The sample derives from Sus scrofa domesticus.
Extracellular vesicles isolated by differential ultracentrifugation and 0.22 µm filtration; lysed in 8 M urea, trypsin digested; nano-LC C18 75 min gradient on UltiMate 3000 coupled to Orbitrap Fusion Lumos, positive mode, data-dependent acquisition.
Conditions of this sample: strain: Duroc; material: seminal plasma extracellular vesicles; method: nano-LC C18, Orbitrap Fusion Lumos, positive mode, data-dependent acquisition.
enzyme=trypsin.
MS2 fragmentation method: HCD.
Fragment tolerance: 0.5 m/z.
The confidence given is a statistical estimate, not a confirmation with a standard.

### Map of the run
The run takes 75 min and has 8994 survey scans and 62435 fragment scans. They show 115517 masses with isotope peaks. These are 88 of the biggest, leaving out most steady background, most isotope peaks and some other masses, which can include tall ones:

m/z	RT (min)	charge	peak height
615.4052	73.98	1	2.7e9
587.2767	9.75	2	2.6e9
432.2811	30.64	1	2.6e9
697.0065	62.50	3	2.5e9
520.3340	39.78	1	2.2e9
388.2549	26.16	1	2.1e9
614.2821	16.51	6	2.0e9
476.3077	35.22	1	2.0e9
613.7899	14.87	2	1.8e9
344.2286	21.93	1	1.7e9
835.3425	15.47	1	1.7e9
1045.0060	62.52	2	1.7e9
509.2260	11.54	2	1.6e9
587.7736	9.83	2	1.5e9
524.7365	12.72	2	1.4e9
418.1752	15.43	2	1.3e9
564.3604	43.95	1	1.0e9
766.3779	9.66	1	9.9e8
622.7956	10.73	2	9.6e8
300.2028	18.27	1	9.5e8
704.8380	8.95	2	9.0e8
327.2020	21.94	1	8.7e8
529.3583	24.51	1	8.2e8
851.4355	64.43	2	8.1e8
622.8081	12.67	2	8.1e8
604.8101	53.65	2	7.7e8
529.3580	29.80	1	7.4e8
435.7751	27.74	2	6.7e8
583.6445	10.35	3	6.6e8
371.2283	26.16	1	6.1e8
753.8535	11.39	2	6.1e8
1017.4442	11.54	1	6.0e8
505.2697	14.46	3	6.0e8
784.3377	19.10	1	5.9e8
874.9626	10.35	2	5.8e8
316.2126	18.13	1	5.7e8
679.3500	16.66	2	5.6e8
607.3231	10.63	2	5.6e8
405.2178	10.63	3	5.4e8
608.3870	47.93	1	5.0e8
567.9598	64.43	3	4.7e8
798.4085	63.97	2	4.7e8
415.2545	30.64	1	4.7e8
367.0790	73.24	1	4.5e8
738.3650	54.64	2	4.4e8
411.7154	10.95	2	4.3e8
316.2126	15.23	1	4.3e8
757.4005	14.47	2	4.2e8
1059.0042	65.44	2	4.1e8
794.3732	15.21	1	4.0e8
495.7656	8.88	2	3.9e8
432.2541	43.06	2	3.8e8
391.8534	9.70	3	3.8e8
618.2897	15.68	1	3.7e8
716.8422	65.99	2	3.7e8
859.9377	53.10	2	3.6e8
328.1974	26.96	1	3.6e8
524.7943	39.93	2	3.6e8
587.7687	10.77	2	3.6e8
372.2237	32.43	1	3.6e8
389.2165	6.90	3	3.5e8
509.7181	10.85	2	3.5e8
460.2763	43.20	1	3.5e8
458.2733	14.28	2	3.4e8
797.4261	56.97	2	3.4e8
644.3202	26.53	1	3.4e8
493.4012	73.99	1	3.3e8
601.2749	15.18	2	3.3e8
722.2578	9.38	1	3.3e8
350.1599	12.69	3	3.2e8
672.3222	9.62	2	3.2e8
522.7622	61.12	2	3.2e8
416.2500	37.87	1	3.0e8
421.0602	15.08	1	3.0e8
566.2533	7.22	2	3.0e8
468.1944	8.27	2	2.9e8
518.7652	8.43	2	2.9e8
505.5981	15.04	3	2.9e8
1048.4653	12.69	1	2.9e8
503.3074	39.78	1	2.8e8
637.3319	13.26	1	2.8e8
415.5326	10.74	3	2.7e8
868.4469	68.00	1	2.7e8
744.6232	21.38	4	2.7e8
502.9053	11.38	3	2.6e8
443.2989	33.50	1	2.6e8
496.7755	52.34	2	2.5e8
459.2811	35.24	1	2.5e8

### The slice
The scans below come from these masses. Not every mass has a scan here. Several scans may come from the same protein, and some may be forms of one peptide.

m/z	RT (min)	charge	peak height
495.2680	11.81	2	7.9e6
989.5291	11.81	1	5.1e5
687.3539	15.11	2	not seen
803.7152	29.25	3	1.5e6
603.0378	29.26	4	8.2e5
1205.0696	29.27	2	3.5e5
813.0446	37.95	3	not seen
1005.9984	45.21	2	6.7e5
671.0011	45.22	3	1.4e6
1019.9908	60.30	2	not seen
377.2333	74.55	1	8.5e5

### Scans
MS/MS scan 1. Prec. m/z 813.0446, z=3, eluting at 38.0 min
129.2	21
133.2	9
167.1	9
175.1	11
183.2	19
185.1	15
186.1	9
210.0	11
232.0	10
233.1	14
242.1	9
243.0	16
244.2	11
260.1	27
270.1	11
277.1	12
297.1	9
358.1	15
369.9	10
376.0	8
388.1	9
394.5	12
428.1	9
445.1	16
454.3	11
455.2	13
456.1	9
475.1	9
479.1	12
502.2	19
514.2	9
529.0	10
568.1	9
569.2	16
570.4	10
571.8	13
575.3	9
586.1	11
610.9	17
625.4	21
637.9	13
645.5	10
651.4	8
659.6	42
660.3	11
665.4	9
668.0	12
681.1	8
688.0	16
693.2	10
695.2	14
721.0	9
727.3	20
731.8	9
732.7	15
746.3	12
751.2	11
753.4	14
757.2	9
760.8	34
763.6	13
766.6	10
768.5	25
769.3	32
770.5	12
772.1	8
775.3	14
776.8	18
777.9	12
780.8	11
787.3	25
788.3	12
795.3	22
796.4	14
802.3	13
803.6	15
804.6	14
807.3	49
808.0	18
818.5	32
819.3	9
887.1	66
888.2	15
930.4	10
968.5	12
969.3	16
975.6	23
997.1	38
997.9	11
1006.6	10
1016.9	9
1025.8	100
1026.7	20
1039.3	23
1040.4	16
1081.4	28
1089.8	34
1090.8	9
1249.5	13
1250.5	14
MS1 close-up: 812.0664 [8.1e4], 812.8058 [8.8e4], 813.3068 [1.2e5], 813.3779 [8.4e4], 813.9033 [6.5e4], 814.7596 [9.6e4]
Suggested sequence: (fo)-AC(cam)QGGYHVYRLESTPQC(cam)NLR
Assignment confidence: probable
Alternatives: nothing close
Source protein: Glycoprotein 2 (GP2, A0A8D1DW76)
Peak assignments:
1025.8 → y17++
887.1 → y14++
807.3 → parent-H2O+++
997.1 → y16++
1089.8 → y18++
769.3 → y12++ or y6-H2O+
818.5 → y13++
260.1 → b2+
787.3 → y6+
975.6 → y8+
502.2 → b5+
610.9 → b10++
445.1 → b4+ or y7++
802.3 → b7+
968.5 → y15++
788.3 → y6+ iso1
175.1 → y1+
388.1 → b3+
665.4 → b6+ or y16+++
242.1 → b2-H2O+

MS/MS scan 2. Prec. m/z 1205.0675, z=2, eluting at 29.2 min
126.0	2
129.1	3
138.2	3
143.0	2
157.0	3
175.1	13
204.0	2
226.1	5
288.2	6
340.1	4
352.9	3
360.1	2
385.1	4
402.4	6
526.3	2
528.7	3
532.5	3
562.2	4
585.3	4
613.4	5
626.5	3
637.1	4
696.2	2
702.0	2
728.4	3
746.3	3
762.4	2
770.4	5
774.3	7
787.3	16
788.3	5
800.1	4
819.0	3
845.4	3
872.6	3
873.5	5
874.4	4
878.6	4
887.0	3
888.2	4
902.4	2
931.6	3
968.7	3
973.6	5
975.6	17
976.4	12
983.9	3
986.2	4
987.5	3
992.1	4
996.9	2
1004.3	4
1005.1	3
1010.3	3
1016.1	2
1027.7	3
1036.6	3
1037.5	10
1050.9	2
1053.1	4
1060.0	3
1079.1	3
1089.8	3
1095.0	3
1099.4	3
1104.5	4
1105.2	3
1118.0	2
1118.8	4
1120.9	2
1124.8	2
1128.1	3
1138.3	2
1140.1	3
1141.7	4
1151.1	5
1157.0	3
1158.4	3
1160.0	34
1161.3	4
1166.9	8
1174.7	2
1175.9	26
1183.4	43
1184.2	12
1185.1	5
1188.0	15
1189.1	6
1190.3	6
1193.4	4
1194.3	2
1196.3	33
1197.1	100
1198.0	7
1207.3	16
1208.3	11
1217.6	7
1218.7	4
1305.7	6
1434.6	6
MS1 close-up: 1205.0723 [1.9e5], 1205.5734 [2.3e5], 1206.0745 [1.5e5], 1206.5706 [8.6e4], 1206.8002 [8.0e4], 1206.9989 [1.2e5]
Compared with scan 1, this peptide measures about 27.99 Da lighter. Recurring here: that scan's y1+, y6+ and y8+. Moved by the same mass: that scan's b3+ to 360.1, b7+ to 774.3.
Suggested sequence: AC(cam)QGGYHVYRLESTPQC(cam)NLR
Assignment confidence: secure
Alternatives: nothing close
Source protein: Glycoprotein 2 (GP2, A0A8D1DW76)
Peak assignments:
1196.3 → parent-H2O++
975.6 → y8+
787.3 → y6+
175.1 → y1+
976.4 → y8+ iso1
774.3 → b7+
1217.6 → y10+
1434.6 → b12+
288.2 → y2+
1305.7 → b11+
402.4 → y3+
873.5 → b8+
770.4 → y6-NH3+
788.3 → y6+ iso1
562.2 → y4+
637.1 → b6+
1218.7 → y10+ iso1
874.4 → b8+ iso1
1104.5 → y9+
746.3 → a7+
845.4 → a8+
1036.6 → b9+
360.1 → b3+
204.0 → a2+

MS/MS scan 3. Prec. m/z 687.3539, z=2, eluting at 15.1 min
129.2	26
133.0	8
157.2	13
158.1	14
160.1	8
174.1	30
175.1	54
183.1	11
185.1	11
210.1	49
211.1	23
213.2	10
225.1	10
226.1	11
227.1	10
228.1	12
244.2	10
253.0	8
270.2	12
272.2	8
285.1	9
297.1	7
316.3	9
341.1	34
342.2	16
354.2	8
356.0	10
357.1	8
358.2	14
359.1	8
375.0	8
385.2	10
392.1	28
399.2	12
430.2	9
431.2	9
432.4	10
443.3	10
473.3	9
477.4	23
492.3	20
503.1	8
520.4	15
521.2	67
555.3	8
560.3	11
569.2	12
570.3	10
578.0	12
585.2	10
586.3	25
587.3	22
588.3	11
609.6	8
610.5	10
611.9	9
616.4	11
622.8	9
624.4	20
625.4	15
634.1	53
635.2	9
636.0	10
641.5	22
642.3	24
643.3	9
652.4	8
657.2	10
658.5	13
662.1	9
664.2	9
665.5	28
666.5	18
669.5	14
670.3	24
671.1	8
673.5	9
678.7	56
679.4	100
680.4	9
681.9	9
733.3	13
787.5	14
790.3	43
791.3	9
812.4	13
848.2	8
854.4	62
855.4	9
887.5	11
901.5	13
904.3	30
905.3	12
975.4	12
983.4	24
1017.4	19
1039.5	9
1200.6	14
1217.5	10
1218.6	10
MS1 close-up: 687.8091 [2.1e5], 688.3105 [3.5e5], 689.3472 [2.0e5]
Relative to scan 2, the neutral mass is about 1035.43 Da lighter. The peaks in common include scan 2's y1+, y6+, y8+ and y10+. Moved by the same mass: scan 2's b11+ to 270.2 (b2+ here), b12+ to 399.2 (b3+ here).
Suggested sequence: RLESTPQC(cam)NLR
Assignment confidence: secure
Alternatives: nothing close
Source protein: Glycoprotein 2 (GP2, A0A8D1DW76)
Peak assignments:
678.7 → parent-H2O++
175.1 → y1+
129.2 → a1+
787.5 → y6+
158.1 → y1-NH3+
157.2 → y1-H2O+
812.4 → b7+
975.4 → y8+
270.2 → b2+
399.2 → b3+
1217.5 → y10+
609.6 → y10++

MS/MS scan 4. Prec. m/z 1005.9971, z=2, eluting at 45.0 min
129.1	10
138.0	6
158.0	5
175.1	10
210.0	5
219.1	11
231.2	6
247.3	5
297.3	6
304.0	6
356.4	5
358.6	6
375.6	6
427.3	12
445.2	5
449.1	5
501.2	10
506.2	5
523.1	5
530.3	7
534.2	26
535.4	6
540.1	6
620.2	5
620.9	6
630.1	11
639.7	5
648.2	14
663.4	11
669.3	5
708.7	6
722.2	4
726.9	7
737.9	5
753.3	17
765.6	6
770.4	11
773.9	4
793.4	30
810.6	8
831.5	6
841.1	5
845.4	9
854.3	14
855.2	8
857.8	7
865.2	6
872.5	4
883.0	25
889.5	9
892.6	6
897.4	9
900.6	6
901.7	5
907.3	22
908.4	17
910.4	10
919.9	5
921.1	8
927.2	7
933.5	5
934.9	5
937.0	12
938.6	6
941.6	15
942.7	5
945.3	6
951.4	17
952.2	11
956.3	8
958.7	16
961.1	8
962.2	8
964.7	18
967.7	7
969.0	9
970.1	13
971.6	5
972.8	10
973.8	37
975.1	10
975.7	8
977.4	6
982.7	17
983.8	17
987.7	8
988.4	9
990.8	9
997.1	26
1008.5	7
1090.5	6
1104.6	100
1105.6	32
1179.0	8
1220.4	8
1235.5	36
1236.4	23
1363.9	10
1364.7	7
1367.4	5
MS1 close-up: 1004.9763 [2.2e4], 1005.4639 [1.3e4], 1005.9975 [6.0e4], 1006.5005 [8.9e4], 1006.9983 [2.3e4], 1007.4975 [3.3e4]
Suggested sequence: FVGTGGEKMPVDC(cam)VPVYR
Assignment confidence: secure
Alternatives: nothing close
Source protein: Glycoprotein 2 (GP2, A0A8D1DW76)
Peak assignments:
1104.6 → y9+
1235.5 → y10+
1105.6 → y9+ iso1
793.4 → y6+
997.1 → parent-H2O++
534.2 → y4+
883.0 → y16++
1236.4 → y10+ iso1
907.3 → b9+
908.4 → y7+
854.3 → y15++
648.2 → b7+
219.1 → a2+
630.1 → b7-H2O+
501.2 → b6-H2O+
175.1 → y1+
889.5 → b9-H2O+
845.4 → y15-H2O++
304.0 → b3+
620.2 → a7+
158.0 → y1-NH3+

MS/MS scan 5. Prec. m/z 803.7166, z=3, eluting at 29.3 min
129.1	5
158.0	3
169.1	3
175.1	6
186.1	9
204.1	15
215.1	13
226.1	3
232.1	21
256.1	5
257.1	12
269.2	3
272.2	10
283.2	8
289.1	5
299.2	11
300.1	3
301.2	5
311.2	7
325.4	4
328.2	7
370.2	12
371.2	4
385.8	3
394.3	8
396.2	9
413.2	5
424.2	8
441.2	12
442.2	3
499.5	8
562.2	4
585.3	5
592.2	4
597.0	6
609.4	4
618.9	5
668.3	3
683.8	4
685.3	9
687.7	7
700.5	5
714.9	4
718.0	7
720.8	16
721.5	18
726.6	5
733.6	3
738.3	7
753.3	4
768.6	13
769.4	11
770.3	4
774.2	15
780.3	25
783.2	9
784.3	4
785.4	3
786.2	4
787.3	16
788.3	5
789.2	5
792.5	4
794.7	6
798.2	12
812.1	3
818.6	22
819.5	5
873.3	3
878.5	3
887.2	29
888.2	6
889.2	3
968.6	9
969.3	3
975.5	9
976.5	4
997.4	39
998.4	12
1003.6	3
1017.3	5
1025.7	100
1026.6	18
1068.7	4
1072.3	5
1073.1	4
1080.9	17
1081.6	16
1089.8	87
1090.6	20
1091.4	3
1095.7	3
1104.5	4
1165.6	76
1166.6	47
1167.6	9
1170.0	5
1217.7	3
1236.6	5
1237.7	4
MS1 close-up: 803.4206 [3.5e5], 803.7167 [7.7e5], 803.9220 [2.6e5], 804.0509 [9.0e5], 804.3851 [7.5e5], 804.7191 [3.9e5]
The same neutral mass as scan 2, in a different charge state and at about the same time. Shared peaks include scan 2's b7+, b8+, y1+, y4+, y6+, y8+, y9+ and y10+.
Suggested sequence: AC(cam)QGGYHVYRLESTPQC(cam)NLR
Assignment confidence: secure
Alternatives: nothing close
Source protein: Glycoprotein 2 (GP2, A0A8D1DW76)
Peak assignments:
1025.7 → y17++
1089.8 → y18++
997.4 → y16++
887.2 → y14++
780.3 → y19+++
818.6 → y13++
232.1 → b2+
787.3 → y6+
204.1 → a2+
774.2 → b7+
769.4 → y6-H2O+ or y12++
968.6 → y15++
975.5 → y8+
718.0 → b12++
175.1 → y1+
788.3 → y6+ iso1
562.2 → y4+
609.4 → y10++
976.5 → y8+ iso1
1104.5 → y9+
873.3 → b8+
1217.7 → y10+

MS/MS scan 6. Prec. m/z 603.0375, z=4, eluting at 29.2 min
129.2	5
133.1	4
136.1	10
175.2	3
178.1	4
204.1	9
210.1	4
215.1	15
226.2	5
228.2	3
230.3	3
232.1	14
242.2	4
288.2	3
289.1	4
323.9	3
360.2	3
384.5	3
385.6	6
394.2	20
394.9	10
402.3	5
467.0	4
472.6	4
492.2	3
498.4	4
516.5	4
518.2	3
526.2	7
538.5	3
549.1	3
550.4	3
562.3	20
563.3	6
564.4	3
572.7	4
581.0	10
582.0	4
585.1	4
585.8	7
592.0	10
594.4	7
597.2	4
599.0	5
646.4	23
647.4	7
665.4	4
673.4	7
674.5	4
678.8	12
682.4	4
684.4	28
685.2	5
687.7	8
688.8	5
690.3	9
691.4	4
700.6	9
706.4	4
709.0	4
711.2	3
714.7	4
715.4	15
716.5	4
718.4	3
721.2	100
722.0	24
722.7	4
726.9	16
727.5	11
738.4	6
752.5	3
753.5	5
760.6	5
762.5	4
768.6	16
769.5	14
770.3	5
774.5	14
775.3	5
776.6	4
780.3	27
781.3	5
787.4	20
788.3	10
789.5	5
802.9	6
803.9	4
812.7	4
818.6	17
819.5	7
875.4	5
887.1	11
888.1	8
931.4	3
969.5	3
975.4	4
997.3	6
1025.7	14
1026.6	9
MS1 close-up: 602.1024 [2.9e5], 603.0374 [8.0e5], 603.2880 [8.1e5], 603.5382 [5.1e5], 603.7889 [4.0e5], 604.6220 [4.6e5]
Same neutral mass as scan 2, in a different charge state and at about the same time. The peaks in common include that scan's b3+, y1+, y2+, y3+, y4+, y6+ and y8+.
Suggested sequence: AC(cam)QGGYHVYRLESTPQC(cam)NLR
Assignment confidence: secure
Alternatives: nothing close
Source protein: Glycoprotein 2 (GP2, A0A8D1DW76)
Peak assignments:
721.2 → y18-H2O+++ or y18-NH3+++
684.4 → y17+++
780.3 → y19+++
646.4 → y15+++
787.4 → y6+
394.2 → y6++
562.3 → y4+
818.6 → y13++
726.9 → y18+++
232.1 → b2+
1025.7 → y17++
887.1 → y14++
788.3 → y6+ iso1
136.1 → imm(Y)
592.0 → y14+++
204.1 → a2+
690.3 → y5+
563.3 → y4+ iso1
402.3 → y3+
975.4 → y8+
691.4 → y5+ iso1
175.2 → y1+
360.2 → b3+
288.2 → y2+

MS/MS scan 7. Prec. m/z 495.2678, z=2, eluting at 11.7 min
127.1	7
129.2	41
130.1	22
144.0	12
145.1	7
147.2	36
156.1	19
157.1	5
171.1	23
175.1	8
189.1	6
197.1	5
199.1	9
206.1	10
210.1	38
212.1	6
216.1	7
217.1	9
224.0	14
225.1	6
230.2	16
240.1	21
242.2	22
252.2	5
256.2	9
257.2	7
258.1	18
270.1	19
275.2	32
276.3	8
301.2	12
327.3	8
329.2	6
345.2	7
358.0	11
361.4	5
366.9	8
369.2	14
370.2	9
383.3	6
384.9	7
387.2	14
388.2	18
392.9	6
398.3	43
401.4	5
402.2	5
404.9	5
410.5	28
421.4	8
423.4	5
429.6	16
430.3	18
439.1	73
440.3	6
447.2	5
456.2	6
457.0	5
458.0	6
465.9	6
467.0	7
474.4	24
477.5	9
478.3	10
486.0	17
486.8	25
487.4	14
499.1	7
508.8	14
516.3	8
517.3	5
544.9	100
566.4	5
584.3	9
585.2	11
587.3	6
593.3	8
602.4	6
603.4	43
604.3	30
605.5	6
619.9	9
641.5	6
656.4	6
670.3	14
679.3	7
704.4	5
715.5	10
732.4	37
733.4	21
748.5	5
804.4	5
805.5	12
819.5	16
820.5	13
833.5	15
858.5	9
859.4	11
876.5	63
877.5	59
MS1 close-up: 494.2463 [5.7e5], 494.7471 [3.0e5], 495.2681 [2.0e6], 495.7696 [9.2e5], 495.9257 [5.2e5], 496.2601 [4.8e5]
Suggested sequence: (ac)-AGSESQLKK
Assignment confidence: secure
Alternatives: nothing close
Source protein: Tumor susceptibility gene 101 protein (A0A8D1Y5F6)
Peak assignments:
439.1 → y8++
876.5 → y8+
603.4 → y5+
129.2 → y1-H2O+
732.4 → y6+
147.2 → y1+
275.2 → y2+
171.1 → b2+
240.1 → b3-H2O+
733.4 → y6+ iso1
258.1 → b3+
388.2 → y3+
230.2 → a3+
819.5 → y7+
387.2 → b4+
369.2 → b4-H2O+
584.3 → b6-H2O+
858.5 → y8-H2O+
516.3 → y4+
456.2 → b5-H2O+
602.4 → b6+

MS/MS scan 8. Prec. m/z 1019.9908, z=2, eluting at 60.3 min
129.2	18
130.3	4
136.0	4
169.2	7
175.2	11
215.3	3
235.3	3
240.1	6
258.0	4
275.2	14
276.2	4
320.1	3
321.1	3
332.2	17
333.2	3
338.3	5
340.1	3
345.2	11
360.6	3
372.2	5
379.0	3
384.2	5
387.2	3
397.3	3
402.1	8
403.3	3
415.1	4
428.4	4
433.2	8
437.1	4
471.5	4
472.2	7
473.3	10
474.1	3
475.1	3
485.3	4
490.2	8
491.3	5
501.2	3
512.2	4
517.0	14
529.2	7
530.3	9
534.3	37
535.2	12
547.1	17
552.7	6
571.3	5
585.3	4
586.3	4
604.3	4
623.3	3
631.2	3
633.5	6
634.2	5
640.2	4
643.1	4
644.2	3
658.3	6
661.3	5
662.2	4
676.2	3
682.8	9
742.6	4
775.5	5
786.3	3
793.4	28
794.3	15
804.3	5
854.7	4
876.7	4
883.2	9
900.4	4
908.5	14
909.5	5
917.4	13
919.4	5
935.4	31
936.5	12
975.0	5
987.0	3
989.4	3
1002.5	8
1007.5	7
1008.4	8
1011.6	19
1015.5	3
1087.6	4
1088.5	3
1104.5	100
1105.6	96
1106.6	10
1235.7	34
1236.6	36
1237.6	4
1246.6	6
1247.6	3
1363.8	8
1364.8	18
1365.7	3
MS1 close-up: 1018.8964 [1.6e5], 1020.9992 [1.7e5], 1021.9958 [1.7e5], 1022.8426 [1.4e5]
Relative to scan 4, the neutral mass is about 27.99 Da heavier. Shared peaks include that scan's y1+, y4+, y6+, y7+, y9+, y10+ and y16++. Moved by the same mass: that scan's b3+ to 332.2, b9+ to 935.4.
Suggested sequence: (fo)-FVGTGGEKMPVDC(cam)VPVYR
Assignment confidence: favoured
Alternatives: nothing close
Source protein: Glycoprotein 2 (GP2, A0A8D1DW76), if the peptide is right
Peak assignments:
1104.5 → y9+
534.3 → y4+
1235.7 → y10+
935.4 → b9+
793.4 → y6+
332.2 → b3+
547.1 → b6+
794.3 → y6+ iso1
275.2 → b2+
517.0 → b10++
908.5 → y7+
917.4 → b9-H2O+
936.5 → b9+ iso1
535.2 → y4+ iso1
175.2 → y1+
682.8 → y11++
530.3 → b6-NH3+
883.2 → y16++
433.2 → b4+
490.2 → b5+
1363.8 → y11+
472.2 → b5-H2O+
1007.5 → y8+
529.2 → b6-H2O+
658.3 → b7-H2O+
633.5 → y5+
1246.6 → b12+
909.5 → y7+ iso1
804.3 → b8+
338.3 → y2+
1087.6 → y9-NH3+
1247.6 → b12+ iso1
786.3 → b8-H2O+
1088.5 → y9-NH3+ iso1
1015.5 → b10-NH3+

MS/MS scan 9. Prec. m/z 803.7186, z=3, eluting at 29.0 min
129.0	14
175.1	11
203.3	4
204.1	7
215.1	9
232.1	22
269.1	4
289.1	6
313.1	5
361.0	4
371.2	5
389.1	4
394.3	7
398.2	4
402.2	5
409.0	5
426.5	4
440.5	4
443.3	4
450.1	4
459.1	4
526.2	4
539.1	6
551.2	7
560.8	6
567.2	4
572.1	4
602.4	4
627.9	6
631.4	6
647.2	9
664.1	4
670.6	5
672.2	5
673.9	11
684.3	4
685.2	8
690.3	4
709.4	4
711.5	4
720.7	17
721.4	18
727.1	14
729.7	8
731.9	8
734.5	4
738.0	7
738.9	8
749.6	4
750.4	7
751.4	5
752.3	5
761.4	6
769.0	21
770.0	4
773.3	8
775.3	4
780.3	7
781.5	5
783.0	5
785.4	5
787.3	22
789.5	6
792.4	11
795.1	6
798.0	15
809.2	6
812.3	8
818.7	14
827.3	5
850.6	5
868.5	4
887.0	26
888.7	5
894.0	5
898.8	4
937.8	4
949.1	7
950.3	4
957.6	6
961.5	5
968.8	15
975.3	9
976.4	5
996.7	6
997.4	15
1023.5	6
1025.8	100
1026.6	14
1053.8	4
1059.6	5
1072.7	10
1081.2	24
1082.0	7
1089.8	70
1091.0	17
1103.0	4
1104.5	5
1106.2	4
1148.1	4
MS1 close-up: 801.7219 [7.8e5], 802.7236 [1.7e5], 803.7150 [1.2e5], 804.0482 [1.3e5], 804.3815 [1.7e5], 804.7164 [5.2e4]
The same precursor as scan 5 and at about the same time. Recurring here: that scan's y8+, y9+, y13++, y14++, y15++, y16++, y17++ and y18++.
Suggested sequence: AC(cam)QGGYHVYRLESTPQC(cam)NLR
Assignment confidence: probable
Alternatives: nothing close
Source protein: Glycoprotein 2 (GP2, A0A8D1DW76)
Peak assignments:
1025.8 → y17++
1089.8 → y18++
887.0 → y14++
232.1 → b2+
787.3 → y6+
769.0 → y12++
798.0 → parent-H2O+++
968.8 → y15++
997.4 → y16++
727.1 → y18+++
818.7 → y13++
175.1 → y1+
975.3 → y8+
812.3 → b14++
204.1 → a2+
976.4 → y8+ iso1
1104.5 → y9+
402.2 → y3+
690.3 → y5+

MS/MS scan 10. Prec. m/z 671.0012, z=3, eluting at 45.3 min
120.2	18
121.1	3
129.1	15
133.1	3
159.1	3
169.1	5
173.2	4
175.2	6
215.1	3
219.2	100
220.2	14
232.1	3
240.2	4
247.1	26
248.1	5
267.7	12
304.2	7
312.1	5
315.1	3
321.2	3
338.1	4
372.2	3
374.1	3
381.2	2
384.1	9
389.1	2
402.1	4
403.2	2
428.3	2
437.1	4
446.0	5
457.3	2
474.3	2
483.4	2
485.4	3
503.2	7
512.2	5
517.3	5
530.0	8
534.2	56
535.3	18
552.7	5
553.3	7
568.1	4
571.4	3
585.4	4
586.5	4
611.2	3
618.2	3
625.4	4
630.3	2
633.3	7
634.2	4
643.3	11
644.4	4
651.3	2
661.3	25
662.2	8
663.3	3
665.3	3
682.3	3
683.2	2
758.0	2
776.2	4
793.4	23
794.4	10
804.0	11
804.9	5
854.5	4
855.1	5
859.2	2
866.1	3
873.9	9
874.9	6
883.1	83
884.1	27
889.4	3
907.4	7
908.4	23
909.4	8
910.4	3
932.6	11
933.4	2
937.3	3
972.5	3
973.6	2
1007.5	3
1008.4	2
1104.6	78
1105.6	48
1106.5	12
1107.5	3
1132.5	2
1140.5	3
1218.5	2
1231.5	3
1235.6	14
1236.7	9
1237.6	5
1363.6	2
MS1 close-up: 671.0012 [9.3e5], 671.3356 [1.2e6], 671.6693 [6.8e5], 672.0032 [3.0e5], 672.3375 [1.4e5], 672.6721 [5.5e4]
Same neutral mass as scan 4, in a different charge state and at about the same time. Shared peaks include that scan's y1+, y4+, y6+, y7+, y9+, y10+, y15++ and y16++.
Suggested sequence: FVGTGGEKMPVDC(cam)VPVYR
Assignment confidence: secure
Alternatives: nothing close
Source protein: Glycoprotein 2 (GP2, A0A8D1DW76)
Peak assignments:
219.2 → a2+
883.1 → y16++
1104.6 → y9+
534.2 → y4+
1105.6 → y9+ iso1
247.1 → b2+
908.4 → y7+
793.4 → y6+
535.3 → y4+ iso1
1235.6 → y10+
267.7 → y4++
804.0 → y14++
932.6 → y17++
794.4 → y6+ iso1
1236.7 → y10+ iso1
873.9 → y16-H2O++
909.4 → y7+ iso1
907.4 → b9+
633.3 → y5+
304.2 → b3+
175.2 → y1+
338.1 → y2+
437.1 → y3+
854.5 → y15++
682.3 → y11++
1007.5 → y8+
321.2 → y2-NH3+
889.4 → b9-H2O+
1008.4 → y8+ iso1
630.3 → b7-H2O+

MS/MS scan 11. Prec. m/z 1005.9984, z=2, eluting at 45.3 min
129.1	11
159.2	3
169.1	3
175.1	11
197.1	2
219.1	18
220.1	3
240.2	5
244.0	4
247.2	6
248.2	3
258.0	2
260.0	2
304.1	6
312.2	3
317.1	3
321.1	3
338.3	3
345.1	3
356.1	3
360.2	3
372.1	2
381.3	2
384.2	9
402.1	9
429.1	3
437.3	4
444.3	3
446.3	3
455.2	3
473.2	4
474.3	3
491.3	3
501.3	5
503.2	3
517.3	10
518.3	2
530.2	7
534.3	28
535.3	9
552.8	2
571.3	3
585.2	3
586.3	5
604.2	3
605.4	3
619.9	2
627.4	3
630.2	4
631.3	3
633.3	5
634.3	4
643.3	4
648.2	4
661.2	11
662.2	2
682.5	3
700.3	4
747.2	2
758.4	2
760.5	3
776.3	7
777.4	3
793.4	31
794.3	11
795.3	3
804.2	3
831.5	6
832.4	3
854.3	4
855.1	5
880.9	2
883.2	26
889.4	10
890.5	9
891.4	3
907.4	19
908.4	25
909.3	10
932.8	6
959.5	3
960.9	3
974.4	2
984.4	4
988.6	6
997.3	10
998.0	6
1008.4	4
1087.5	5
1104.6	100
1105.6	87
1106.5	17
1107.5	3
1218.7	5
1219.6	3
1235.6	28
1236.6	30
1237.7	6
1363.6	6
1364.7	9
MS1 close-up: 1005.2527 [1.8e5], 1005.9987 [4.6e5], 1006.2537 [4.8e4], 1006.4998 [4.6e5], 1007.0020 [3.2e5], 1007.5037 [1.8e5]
Same neutral mass as scan 10, in a different charge state and at about the same time. Recurring here: that scan's y3+, y4+, y5+, y6+, y7+, y9+, y10+ and y16++.
Suggested sequence: FVGTGGEKMPVDC(cam)VPVYR
Assignment confidence: secure
Alternatives: nothing close
Source protein: Glycoprotein 2 (GP2, A0A8D1DW76)
Peak assignments:
1104.6 → y9+
1105.6 → y9+ iso1
793.4 → y6+
534.3 → y4+
1235.6 → y10+
883.2 → y16++
908.4 → y7+
907.4 → b9+
219.1 → a2+
175.1 → y1+
794.3 → y6+ iso1
517.3 → y4-NH3+
909.3 → y7+ iso1
889.4 → b9-H2O+
535.3 → y4+ iso1
1363.6 → y11+
304.1 → b3+
247.2 → b2+
501.3 → b6-H2O+
1087.5 → y9-NH3+
633.3 → y5+
630.2 → b7-H2O+
437.3 → y3+
648.2 → b7+
491.3 → a6+
321.1 → y2-NH3+
444.3 → b5-H2O+
758.4 → b8-H2O+
518.3 → y4-NH3+ iso1

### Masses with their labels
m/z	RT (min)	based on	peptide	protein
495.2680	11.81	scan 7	(ac)-AGSESQLKK	Tumor susceptibility gene 101 protein (A0A8D1Y5F6)
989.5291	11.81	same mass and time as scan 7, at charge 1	(ac)-AGSESQLKK	Tumor susceptibility gene 101 protein (A0A8D1Y5F6)
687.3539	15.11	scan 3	RLESTPQC(cam)NLR	GP2
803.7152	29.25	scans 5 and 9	AC(cam)QGGYHVYRLESTPQC(cam)NLR	GP2
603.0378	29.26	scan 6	AC(cam)QGGYHVYRLESTPQC(cam)NLR	GP2
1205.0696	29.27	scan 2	AC(cam)QGGYHVYRLESTPQC(cam)NLR	GP2
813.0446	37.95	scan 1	(fo)-AC(cam)QGGYHVYRLESTPQC(cam)NLR	GP2
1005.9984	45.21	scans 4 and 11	FVGTGGEKMPVDC(cam)VPVYR	GP2
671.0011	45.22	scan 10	FVGTGGEKMPVDC(cam)VPVYR	GP2
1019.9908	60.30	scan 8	(fo)-FVGTGGEKMPVDC(cam)VPVYR (uncertain)	GP2, if the peptide is right
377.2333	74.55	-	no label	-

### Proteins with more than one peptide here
- Scans 1, 2, 3, 4, 5, 6, 9, 10 and 11: 3 peptides of Glycoprotein 2 (GP2, A0A8D1DW76). These scans cover residues 89-106 and 150-169 of its 555 residues. Scan 8 may belong here too.